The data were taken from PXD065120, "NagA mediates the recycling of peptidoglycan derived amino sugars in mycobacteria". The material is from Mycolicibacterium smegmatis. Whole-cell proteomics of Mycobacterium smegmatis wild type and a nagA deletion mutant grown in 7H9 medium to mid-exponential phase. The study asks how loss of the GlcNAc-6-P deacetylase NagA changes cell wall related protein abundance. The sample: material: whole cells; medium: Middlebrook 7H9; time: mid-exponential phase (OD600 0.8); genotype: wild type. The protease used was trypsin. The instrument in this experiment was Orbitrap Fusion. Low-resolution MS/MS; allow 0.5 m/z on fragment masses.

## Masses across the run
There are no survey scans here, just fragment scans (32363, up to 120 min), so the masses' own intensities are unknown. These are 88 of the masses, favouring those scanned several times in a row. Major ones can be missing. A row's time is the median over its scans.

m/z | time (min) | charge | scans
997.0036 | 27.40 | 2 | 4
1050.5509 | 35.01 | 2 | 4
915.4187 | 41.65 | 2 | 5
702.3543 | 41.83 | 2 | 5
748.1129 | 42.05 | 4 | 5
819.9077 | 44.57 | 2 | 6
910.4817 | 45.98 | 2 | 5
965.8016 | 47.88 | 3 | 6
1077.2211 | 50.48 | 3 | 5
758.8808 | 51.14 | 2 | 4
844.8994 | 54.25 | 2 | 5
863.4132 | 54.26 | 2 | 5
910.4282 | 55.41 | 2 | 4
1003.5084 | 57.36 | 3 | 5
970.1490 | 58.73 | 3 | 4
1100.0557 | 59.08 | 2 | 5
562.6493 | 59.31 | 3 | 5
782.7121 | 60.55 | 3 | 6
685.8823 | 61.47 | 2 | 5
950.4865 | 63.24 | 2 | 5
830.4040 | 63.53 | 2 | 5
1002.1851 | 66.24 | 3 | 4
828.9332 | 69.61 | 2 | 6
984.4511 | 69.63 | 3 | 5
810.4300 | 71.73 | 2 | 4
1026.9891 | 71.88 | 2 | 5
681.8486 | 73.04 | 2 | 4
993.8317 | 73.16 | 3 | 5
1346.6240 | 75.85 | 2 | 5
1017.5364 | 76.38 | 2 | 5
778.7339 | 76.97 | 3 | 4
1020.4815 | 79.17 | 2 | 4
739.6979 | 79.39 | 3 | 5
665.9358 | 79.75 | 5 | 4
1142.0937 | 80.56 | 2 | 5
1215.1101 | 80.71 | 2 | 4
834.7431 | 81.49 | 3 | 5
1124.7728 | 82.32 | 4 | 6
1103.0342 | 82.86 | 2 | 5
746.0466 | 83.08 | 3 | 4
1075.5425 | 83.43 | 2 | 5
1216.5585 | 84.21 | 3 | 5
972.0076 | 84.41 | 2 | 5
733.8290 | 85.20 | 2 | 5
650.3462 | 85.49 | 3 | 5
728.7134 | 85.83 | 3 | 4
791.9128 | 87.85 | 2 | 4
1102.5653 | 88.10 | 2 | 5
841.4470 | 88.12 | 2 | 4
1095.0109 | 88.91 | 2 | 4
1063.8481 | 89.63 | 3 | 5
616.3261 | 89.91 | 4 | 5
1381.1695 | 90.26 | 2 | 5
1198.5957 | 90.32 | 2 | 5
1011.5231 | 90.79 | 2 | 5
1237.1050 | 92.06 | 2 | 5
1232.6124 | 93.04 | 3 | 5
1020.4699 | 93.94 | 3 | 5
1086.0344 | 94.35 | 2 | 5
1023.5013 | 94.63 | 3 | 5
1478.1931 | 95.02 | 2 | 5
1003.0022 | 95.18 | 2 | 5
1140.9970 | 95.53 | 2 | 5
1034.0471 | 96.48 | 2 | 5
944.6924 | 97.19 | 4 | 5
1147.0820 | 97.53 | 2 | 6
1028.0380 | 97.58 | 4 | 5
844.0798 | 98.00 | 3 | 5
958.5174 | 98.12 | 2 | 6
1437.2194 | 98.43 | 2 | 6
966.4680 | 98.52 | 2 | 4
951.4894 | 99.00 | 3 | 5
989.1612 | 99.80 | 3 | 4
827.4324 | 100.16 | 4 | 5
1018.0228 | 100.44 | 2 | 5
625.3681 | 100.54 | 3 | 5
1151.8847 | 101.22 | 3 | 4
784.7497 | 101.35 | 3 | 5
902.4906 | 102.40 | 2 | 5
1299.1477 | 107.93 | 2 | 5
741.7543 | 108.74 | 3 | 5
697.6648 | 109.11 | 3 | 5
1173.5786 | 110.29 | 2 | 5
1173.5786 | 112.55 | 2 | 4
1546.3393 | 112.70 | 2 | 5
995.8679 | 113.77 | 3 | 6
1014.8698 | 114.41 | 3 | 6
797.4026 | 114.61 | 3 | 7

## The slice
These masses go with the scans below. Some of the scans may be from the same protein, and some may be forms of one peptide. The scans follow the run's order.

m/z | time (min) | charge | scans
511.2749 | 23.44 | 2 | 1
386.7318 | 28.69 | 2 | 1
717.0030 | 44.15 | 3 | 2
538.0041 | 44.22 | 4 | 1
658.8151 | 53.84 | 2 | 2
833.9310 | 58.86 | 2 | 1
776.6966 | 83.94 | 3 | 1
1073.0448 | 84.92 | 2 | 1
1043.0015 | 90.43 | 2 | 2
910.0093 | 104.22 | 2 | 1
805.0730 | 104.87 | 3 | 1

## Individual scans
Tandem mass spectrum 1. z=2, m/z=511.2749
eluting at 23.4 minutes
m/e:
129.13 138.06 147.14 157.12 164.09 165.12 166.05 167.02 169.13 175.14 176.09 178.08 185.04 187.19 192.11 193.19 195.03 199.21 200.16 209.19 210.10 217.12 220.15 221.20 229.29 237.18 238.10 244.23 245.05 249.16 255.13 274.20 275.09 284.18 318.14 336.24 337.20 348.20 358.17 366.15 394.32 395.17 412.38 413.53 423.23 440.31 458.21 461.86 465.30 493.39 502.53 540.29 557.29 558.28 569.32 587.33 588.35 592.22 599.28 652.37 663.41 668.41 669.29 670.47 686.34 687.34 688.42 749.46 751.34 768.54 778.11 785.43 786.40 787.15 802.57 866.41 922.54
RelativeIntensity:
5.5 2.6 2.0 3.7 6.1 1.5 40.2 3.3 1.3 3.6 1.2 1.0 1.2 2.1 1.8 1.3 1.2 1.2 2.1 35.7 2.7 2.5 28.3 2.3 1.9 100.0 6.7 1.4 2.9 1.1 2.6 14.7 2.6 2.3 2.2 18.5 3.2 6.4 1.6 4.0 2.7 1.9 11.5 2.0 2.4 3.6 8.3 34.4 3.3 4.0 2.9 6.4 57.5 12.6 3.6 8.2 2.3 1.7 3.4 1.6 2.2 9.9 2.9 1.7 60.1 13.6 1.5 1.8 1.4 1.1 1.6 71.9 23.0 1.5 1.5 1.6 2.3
Fragment assignments: 274.20 = y2 +RV; 557.29 = y5 +PAD; 686.34 = y6 +E; 785.43 = y7 +V; 922.54 = y8 +H; 461.86 = y8++; 237.18 = b2 +VH; 336.24 = b3 +V; 465.30 = b4 +E; 540.29 = y5-NH3; 668.41 = y6-H2O; 220.15 = b2-NH3; 318.14 = b3-H2O; 209.19 = a2; 558.28 = y5 iso1; 687.34 = y6 iso1; 786.40 = y7 iso1
Best candidate: VHVEPADRV
Certainty: confident

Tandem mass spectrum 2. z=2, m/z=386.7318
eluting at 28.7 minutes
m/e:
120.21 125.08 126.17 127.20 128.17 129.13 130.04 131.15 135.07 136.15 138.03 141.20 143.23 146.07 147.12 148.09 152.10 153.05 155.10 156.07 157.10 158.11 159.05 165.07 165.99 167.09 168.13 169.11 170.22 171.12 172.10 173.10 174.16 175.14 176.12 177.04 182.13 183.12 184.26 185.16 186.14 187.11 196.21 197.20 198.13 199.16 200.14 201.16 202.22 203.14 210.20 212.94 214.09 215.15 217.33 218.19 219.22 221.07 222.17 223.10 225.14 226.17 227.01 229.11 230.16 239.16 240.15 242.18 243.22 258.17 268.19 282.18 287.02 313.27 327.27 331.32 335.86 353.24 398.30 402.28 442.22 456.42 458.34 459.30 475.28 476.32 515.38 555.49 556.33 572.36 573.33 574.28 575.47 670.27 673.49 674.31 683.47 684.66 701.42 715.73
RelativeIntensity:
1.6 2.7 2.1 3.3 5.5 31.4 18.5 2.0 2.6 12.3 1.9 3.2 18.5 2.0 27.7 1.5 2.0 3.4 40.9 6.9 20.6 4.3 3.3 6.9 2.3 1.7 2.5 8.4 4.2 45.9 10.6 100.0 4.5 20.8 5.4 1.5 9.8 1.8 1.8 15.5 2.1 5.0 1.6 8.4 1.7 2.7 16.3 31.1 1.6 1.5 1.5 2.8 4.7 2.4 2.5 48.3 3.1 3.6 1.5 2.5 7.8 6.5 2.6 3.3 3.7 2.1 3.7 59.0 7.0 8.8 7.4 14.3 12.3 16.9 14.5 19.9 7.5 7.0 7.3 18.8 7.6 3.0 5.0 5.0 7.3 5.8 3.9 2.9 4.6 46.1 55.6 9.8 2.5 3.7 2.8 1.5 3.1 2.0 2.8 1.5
Fragment assignments: 147.12 = y1 +K; 218.19 = y2 +A; 331.32 = y3 +I; 402.28 = y4 +A; 515.38 = y5 +L; 572.36 = y6 +G; 701.42 = y7 +E; 201.16 = b2 +AE; 258.17 = b3 +G; 442.22 = b5 +LA; 129.13 = y1-H2O; 200.14 = y2-H2O; 313.27 = y3-H2O; 683.47 = y7-H2O; 240.15 = b3-H2O; 353.24 = b4-H2O; 173.10 = a2; 230.16 = a3
Best candidate: AEGLAIAK
Certainty: confident

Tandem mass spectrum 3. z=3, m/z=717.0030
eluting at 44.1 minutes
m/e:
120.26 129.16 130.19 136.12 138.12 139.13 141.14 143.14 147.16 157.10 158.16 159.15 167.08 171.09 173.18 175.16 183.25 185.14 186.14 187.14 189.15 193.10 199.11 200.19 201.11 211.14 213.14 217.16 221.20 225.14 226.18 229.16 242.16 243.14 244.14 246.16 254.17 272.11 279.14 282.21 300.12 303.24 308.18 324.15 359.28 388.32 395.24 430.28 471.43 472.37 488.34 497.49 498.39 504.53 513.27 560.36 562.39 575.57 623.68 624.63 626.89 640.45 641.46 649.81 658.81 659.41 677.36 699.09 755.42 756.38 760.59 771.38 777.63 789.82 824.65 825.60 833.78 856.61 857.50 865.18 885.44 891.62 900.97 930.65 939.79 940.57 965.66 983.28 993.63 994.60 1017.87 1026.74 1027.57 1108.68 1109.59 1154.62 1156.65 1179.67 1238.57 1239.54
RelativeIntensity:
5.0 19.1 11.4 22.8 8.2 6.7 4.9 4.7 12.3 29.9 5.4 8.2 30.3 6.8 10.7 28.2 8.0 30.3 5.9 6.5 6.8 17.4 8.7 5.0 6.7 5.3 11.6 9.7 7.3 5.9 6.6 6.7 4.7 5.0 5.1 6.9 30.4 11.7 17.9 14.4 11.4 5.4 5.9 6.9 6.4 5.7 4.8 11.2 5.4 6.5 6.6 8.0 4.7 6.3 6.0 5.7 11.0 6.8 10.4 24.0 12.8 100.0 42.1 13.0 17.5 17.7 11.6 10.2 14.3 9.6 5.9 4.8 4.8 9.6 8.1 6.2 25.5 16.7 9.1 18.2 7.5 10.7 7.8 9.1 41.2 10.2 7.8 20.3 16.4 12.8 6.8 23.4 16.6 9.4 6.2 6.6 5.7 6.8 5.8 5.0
Fragment assignments: 175.16 = y1 +R; 246.16 = y2 +A; 359.28 = y3 +L; 430.28 = y4 +A; 640.45 = y6 +PI; 856.61 = y8 +TD; 993.63 = y9 +H; 497.49 = y9++; 1108.68 = y10 +D; 1179.67 = y11 +A; 658.81 = y12++ +H; 789.82 = y14++ +FD; 833.78 = y15++ +S; 939.79 = y17++ +PD; 626.89 = y17+++; 983.28 = y18++ +S; 1026.74 = y19++ +S; 185.14 = b2 +PS; 272.11 = b3 +S; 229.16 = y2-NH3; 930.65 = y17-H2O++; 167.08 = b2-H2O; 254.17 = b3-H2O; 244.14 = a3; 157.10 = a2 or y1-H2O; 755.42 = y7 or b14++; 120.26 = F immonium; 641.46 = y6 iso1; 857.50 = y8 iso1; 994.60 = y9 iso1; 1109.59 = y10 iso1
Best candidate: PSSPDSFDHADHTDPIALAR
Certainty: confident

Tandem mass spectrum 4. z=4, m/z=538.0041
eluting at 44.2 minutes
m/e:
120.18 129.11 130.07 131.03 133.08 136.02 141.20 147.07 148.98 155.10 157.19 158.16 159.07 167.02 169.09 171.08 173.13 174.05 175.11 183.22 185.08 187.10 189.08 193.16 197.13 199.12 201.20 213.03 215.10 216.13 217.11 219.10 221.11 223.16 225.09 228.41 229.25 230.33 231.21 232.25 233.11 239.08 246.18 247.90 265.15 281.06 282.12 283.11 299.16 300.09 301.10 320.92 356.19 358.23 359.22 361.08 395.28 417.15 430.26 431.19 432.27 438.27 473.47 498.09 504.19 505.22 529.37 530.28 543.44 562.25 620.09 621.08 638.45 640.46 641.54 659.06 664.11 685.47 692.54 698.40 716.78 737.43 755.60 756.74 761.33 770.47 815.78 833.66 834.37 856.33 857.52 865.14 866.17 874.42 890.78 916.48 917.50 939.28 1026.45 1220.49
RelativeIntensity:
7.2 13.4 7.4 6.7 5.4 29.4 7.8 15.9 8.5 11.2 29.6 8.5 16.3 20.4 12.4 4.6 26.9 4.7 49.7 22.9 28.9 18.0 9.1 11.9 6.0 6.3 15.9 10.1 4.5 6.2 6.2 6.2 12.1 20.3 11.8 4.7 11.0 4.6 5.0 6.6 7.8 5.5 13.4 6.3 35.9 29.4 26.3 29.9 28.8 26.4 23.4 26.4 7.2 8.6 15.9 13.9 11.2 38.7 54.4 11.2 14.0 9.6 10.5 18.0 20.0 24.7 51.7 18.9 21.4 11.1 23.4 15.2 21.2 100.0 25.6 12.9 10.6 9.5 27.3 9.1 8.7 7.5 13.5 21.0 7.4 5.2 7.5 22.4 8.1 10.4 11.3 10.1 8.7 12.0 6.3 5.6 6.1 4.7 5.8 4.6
Same neutral mass as scan 3, in a different charge state and at about the same time. The peaks in common include that scan's b2, y1, y2, y3, y4, y6, y15++ and y19++.
Fragment assignments: 175.11 = y1 +R; 246.18 = y2 +A; 359.22 = y3 +L; 430.26 = y4 +A; 543.44 = y5 +I; 640.46 = y6 +P; 320.92 = y6++; 833.66 = y15++; 1026.45 = y19++; 185.08 = b2 +PS; 417.15 = b8++; 737.43 = y7-H2O; 638.45 = b12-H2O++; 157.19 = a2 or y1-H2O; 659.06 = y12++ or b19+++; 755.60 = b14++ or y7; 120.18 = F immonium; 431.19 = y4 iso1; 641.54 = y6 iso1
Best candidate: PSSPDSFDHADHTDPIALAR
Certainty: confident

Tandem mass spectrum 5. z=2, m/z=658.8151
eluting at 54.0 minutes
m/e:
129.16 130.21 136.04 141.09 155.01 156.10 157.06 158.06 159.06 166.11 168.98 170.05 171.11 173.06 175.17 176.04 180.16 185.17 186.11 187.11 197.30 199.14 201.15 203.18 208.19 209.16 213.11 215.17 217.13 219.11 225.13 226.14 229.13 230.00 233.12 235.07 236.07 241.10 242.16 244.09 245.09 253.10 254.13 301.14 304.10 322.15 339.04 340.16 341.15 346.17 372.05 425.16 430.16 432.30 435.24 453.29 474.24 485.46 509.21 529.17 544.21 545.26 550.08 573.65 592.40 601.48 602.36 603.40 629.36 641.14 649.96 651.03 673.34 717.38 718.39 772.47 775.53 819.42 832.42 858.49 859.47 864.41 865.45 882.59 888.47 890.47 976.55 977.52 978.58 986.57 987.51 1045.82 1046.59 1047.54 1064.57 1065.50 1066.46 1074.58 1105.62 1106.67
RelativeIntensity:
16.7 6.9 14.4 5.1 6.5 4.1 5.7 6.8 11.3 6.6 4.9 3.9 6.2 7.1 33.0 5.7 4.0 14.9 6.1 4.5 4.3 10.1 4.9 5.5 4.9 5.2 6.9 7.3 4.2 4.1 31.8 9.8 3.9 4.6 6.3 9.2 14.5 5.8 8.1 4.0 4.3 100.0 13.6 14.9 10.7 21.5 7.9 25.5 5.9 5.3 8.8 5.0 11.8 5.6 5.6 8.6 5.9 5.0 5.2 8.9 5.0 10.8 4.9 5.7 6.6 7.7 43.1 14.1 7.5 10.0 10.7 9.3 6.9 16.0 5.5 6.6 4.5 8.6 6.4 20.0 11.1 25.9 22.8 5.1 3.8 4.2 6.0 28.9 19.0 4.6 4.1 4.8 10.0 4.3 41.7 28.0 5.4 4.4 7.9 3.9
Fragment assignments: 175.17 = y1 +R; 304.10 = y2 +E; 432.30 = y3 +Q; 545.26 = y4 +L; 602.36 = y5 +G; 717.38 = y6 +D; 864.41 = y7 +F; 977.52 = y8 +L; 1064.57 = y9 +S; 253.10 = b2 +DH; 340.16 = b3 +S; 453.29 = b4 +L; 772.47 = b7 +FDG; 1046.59 = y9-H2O; 235.07 = b2-H2O; 236.07 = b2-NH3; 322.15 = b3-H2O; 435.24 = b4-H2O; 225.13 = a2; 425.16 = a4; 649.96 = prec-H2O++; 603.40 = y5 iso1; 718.39 = y6 iso1; 978.58 = y8 iso1; 1065.50 = y9 iso1
Best candidate: DHSLFDGLQER
Certainty: confident

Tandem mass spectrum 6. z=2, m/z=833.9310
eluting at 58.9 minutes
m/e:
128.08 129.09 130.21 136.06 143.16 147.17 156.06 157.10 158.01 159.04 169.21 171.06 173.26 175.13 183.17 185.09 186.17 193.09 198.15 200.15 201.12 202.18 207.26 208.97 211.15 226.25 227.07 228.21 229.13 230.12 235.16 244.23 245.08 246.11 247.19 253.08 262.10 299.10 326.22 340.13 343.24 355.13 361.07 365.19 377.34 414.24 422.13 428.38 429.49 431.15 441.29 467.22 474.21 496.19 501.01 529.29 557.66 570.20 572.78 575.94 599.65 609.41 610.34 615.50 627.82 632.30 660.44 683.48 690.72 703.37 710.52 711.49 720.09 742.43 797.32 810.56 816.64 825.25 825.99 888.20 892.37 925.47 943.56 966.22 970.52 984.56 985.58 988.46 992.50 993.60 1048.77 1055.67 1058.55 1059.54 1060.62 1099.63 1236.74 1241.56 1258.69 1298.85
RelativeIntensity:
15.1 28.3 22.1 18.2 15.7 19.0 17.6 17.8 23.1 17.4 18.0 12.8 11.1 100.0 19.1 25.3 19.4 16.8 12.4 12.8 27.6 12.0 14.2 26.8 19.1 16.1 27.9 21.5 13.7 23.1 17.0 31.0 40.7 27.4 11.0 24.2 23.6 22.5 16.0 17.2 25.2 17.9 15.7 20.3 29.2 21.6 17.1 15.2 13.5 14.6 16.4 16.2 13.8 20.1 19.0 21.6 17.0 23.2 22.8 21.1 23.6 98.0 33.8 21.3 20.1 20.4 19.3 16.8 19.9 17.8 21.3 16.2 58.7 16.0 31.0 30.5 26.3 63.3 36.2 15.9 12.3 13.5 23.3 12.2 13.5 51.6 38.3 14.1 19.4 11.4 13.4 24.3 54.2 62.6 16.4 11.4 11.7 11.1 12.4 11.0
Fragment assignments: 175.13 = y1 +R; 262.10 = y2 +S; 496.19 = y4 +SF; 609.41 = y5 +L; 984.56 = y8 +PYD; 720.09 = y12++; 229.13 = b2 +VE; 343.24 = b3 +N; 414.24 = b4 +A; 683.48 = b6 +LR; 943.56 = b8 +PY; 1058.55 = b9 +D; 1258.69 = b11 +LS; 244.23 = y2-H2O; 1236.74 = y10-NH3; 211.15 = b2-H2O; 326.22 = b3-NH3; 201.12 = a2; 825.25 = prec-H2O++; 136.06 = Y immonium; 610.34 = y5 iso1; 985.58 = y8 iso1
Best candidate: VENALRPYDLSFSR
Certainty: confident

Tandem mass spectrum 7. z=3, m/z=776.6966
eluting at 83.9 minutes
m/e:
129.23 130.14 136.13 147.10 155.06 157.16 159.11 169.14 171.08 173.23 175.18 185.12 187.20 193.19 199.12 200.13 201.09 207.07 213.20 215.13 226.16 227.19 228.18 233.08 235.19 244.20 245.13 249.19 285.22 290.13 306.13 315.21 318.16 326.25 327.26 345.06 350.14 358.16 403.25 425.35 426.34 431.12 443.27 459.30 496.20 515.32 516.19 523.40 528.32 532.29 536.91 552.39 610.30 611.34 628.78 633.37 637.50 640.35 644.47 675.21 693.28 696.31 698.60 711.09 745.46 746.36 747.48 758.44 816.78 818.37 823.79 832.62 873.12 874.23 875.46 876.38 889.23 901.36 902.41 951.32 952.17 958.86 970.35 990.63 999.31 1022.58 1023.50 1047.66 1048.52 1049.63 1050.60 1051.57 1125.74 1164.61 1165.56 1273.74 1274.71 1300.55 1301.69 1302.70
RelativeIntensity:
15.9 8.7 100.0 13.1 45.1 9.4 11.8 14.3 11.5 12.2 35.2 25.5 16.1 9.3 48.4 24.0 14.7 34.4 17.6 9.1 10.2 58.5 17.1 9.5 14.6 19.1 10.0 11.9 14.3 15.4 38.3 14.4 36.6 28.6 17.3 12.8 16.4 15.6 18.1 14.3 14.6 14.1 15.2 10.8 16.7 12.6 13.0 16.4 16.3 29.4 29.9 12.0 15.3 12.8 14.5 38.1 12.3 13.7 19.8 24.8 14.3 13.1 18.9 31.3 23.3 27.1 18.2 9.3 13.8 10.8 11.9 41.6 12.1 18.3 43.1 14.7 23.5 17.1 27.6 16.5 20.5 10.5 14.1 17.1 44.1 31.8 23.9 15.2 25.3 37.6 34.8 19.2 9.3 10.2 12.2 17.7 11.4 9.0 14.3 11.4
Fragment assignments: 175.18 = y1 +R; 306.13 = y2 +M; 532.29 = y4 +PE; 633.37 = y5 +T; 746.36 = y6 +I; 875.46 = y7 +E; 1022.58 = y8 +F; 637.50 = y11++ +GGH; 711.09 = y12++ +F; 832.62 = y14++ +NE; 889.23 = y15++ +L; 999.31 = y17++ +GY; 1047.66 = y18++ +P; 235.19 = b2 +YA; 157.16 = y1-H2O; 207.07 = a2; 136.13 = Y immonium; 876.38 = y7 iso1; 1023.50 = y8 iso1
Best candidate: YAPGYLNEFGGHFEITPEMR
Certainty: confident

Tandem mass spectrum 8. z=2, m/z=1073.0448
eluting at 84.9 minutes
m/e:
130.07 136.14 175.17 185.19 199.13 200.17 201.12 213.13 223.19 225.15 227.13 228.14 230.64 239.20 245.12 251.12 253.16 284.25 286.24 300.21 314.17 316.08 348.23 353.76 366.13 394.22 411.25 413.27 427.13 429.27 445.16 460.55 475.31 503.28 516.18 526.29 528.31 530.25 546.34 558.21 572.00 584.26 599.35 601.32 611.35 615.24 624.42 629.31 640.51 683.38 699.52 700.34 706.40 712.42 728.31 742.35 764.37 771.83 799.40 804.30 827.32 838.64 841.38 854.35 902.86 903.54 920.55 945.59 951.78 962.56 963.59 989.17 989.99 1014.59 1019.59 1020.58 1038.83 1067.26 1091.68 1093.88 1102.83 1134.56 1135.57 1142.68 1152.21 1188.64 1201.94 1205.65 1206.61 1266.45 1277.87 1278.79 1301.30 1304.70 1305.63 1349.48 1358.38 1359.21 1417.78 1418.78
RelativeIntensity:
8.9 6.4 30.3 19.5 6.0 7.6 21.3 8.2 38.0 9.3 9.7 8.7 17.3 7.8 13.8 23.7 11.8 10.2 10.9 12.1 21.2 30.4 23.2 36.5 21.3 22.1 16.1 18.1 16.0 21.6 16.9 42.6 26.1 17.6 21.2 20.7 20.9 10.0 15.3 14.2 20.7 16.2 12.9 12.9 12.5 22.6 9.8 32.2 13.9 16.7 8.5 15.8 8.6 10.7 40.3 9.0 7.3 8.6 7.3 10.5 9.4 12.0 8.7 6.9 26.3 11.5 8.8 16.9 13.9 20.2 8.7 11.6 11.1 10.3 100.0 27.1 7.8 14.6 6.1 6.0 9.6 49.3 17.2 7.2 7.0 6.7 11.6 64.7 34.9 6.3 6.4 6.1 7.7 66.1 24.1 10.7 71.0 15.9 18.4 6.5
Fragment assignments: 175.17 = y1 +R; 475.31 = y4 +TAQ; 546.34 = y5 +A; 962.56 = y9; 1019.59 = y10 +G; 1134.56 = y11 +D; 1205.65 = y12 +A; 1304.70 = y13 +V; 1417.78 = y14 +I; 185.19 = b2 +LA; 314.17 = b3 +E; 429.27 = b4 +D; 558.21 = b5 +E; 629.31 = b6 +A; 728.31 = b7 +V; 841.38 = b8 +I; 528.31 = y5-H2O; 599.35 = y6-H2O; 1188.64 = y12-NH3; 411.25 = b4-H2O; 611.35 = b6-H2O; 530.25 = a5; 601.32 = a6; 286.24 = a3 or y2-NH3; 963.59 = y9 iso1; 1020.58 = y10 iso1; 1135.57 = y11 iso1; 1206.61 = y12 iso1; 1305.63 = y13 iso1; 1418.78 = y14 iso1
Best candidate: LAEDEAVIVADGPFTAATAQR
Certainty: confident

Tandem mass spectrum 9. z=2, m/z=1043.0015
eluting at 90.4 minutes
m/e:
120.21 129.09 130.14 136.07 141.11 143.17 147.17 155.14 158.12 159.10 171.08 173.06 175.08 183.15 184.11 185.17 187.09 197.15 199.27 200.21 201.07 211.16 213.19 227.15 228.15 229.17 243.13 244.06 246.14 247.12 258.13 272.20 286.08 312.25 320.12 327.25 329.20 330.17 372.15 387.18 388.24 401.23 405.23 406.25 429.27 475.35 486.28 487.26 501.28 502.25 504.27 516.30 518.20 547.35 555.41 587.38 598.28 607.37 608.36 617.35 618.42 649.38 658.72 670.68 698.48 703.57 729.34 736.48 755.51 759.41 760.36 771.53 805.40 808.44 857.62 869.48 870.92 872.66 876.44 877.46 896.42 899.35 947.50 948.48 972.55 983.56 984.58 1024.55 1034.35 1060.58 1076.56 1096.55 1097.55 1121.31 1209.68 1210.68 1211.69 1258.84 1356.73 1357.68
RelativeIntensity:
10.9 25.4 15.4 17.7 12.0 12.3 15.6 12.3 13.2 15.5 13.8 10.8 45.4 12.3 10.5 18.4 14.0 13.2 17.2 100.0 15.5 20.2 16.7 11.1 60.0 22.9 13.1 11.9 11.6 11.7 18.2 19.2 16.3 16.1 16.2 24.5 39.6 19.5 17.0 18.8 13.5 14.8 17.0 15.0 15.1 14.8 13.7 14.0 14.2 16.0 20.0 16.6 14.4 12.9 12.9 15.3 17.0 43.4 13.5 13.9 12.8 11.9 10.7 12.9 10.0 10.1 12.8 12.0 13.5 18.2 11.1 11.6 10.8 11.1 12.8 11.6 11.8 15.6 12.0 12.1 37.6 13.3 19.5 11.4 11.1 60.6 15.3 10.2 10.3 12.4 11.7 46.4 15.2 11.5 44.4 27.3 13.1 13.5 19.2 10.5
Fragment assignments: 175.08 = y1 +R; 607.37 = y5; 736.48 = y6 +E; 896.42 = y7 +C[Carbamidomethyl]; 983.56 = y8 +S; 1096.55 = y9 +L; 1209.68 = y10 +L; 1356.73 = y11 +F; 228.15 = b2 +NI; 327.25 = b3 +V; 729.34 = b7; 876.44 = b8 +F; 158.12 = y1-NH3; 329.20 = y3-H2O; 211.16 = b2-NH3; 972.55 = b9-NH3; 200.21 = a2; 120.21 = F immonium; 136.07 = Y immonium; 608.36 = y5 iso1; 984.58 = y8 iso1; 1097.55 = y9 iso1; 1210.68 = y10 iso1; 1357.68 = y11 iso1
Best candidate: NIVGTDEFLLSC[Carbamidomethyl]EPYATR
Certainty: confident

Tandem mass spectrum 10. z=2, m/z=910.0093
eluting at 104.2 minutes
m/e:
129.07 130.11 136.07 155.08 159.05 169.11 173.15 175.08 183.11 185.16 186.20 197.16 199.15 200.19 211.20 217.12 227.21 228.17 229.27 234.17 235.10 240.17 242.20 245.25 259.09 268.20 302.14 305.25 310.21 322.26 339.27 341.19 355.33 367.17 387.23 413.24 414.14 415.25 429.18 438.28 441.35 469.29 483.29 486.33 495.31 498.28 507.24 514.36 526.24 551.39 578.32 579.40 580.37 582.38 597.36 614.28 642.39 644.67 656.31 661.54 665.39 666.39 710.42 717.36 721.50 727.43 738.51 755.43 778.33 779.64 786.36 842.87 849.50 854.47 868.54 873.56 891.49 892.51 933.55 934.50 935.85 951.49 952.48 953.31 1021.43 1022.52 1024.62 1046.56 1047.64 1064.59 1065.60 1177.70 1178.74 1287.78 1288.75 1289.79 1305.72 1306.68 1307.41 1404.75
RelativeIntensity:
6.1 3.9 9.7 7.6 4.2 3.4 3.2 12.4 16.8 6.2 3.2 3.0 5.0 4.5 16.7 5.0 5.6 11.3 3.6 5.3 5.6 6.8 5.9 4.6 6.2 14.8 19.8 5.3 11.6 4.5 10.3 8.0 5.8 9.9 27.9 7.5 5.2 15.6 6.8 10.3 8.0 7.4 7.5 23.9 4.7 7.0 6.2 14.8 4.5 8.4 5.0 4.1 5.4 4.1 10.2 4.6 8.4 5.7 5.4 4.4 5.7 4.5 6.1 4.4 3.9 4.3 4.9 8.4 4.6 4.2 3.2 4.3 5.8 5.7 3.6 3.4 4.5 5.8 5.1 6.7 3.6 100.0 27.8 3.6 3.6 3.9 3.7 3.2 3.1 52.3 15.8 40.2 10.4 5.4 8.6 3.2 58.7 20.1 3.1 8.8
Fragment assignments: 175.08 = y1 +R; 322.26 = y2 +F; 597.36 = y5 +TSS; 854.47 = y8 +SAV; 951.49 = y9 +P; 1064.59 = y10 +L; 1177.70 = y11 +I; 1305.72 = y12 +Q; 1404.75 = y13 +V; 302.14 = b3 +FGP; 415.25 = b4 +L; 514.36 = b5 +V; 642.39 = b6 +Q; 755.43 = b7 +I; 868.54 = b8 +L; 305.25 = y2-NH3; 933.55 = y9-H2O; 934.50 = y9-NH3; 1046.56 = y10-H2O; 1287.78 = y12-H2O; 1288.75 = y12-NH3; 738.51 = b7-NH3; 387.23 = a4; 486.33 = a5; 614.28 = a6; 727.43 = a7; 1024.62 = a10; 952.48 = y9 iso1; 1065.60 = y10 iso1; 1178.74 = y11 iso1; 1289.79 = y12-NH3 iso1; 1306.68 = y12 iso1
Best candidate: FGPLVQILPSAVTSSFR
Certainty: confident

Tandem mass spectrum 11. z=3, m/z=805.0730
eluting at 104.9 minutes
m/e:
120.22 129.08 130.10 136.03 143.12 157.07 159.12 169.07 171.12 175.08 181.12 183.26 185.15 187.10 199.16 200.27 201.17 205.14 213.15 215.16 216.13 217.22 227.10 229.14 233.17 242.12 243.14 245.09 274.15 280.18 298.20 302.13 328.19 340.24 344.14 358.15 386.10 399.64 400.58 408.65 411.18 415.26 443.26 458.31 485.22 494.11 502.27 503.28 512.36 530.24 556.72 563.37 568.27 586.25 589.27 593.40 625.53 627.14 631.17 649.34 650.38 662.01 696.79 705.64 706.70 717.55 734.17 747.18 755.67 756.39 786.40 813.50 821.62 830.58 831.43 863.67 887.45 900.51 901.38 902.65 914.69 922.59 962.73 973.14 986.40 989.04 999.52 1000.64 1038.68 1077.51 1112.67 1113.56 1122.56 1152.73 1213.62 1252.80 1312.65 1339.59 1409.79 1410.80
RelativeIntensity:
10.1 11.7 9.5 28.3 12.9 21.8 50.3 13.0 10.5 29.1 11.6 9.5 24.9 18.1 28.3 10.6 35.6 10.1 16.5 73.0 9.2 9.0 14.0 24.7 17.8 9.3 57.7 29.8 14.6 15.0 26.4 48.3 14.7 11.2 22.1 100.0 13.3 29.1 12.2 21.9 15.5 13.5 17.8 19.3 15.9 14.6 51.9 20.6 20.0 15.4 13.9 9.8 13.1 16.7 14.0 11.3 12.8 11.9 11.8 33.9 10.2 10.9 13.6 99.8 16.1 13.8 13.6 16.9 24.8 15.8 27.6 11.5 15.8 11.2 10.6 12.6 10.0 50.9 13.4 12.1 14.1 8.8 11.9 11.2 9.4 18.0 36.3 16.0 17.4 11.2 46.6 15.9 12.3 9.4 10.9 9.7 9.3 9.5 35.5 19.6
Fragment assignments: 175.08 = y1 +R; 274.15 = y2 +V; 502.27 = y4 +PM; 649.34 = y5 +F; 786.40 = y6 +H; 900.51 = y7 +N; 999.52 = y8 +V; 1112.67 = y9 +L; 1312.65 = y11 +TV; 1409.79 = y12 +P; 705.64 = y12++; 756.39 = y13++ +T; 821.62 = y14++ +M; 914.69 = y15++ +W; 243.14 = b2 +LE; 358.15 = b3 +D; 586.25 = b5 +LD; 157.07 = y1-H2O; 485.22 = y4-NH3; 568.27 = b5-H2O; 986.40 = b8-H2O; 215.16 = a2; 120.22 = F immonium; 159.12 = W immonium; 503.28 = y4 iso1; 650.38 = y5 iso1; 901.38 = y7 iso1; 1000.64 = y8 iso1; 1113.56 = y9 iso1; 1410.80 = y12 iso1
Best candidate: LEDLDWMTPTVLVNHFPMVR
Certainty: confident

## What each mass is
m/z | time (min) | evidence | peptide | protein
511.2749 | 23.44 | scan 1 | VHVEPADRV | PfkB (I7FQH6)
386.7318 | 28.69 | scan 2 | AEGLAIAK | Metallophosphoesterase (I7G0F5)
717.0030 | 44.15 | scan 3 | PSSPDSFDHADHTDPIALAR | Transcriptional regulator, MarR family protein (A0QSI6)
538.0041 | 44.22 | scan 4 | PSSPDSFDHADHTDPIALAR | Transcriptional regulator, MarR family protein (A0QSI6)
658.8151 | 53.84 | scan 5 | DHSLFDGLQER | PfkB (I7FQH6)
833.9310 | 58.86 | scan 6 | VENALRPYDLSFSR | Transcriptional regulator, MarR family protein (A0QSI6)
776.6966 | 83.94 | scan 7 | YAPGYLNEFGGHFEITPEMR | Metallophosphoesterase (I7G0F5)
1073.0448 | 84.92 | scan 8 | LAEDEAVIVADGPFTAATAQR | PfkB (I7FQH6)
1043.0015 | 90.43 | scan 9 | NIVGTDEFLLSC[Carbamidomethyl]EPYATR | Metallophosphoesterase (I7G0F5)
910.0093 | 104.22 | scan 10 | FGPLVQILPSAVTSSFR | PfkB (I7FQH6)
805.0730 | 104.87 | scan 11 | LEDLDWMTPTVLVNHFPMVR | Metallophosphoesterase (I7G0F5)

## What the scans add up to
- Scans 1, 5, 8 and 10: 4 peptides of PfkB (MSMEI_4529, I7FQH6). These scans cover residues 97-124, 219-239 and 316-324 of its 324 residues.
- Scans 2, 7, 9 and 11: 4 peptides of Metallophosphoesterase (MSMEI_2584, I7G0F5). These scans cover residues 146-153, 156-173, 188-207 and 286-305 of its 321 residues.
- Scans 3, 4 and 6: 2 peptides of Transcriptional regulator, MarR family protein (MSMEG_1492, A0QSI6). These scans cover residues 2-21 and 53-66 of its 173 residues.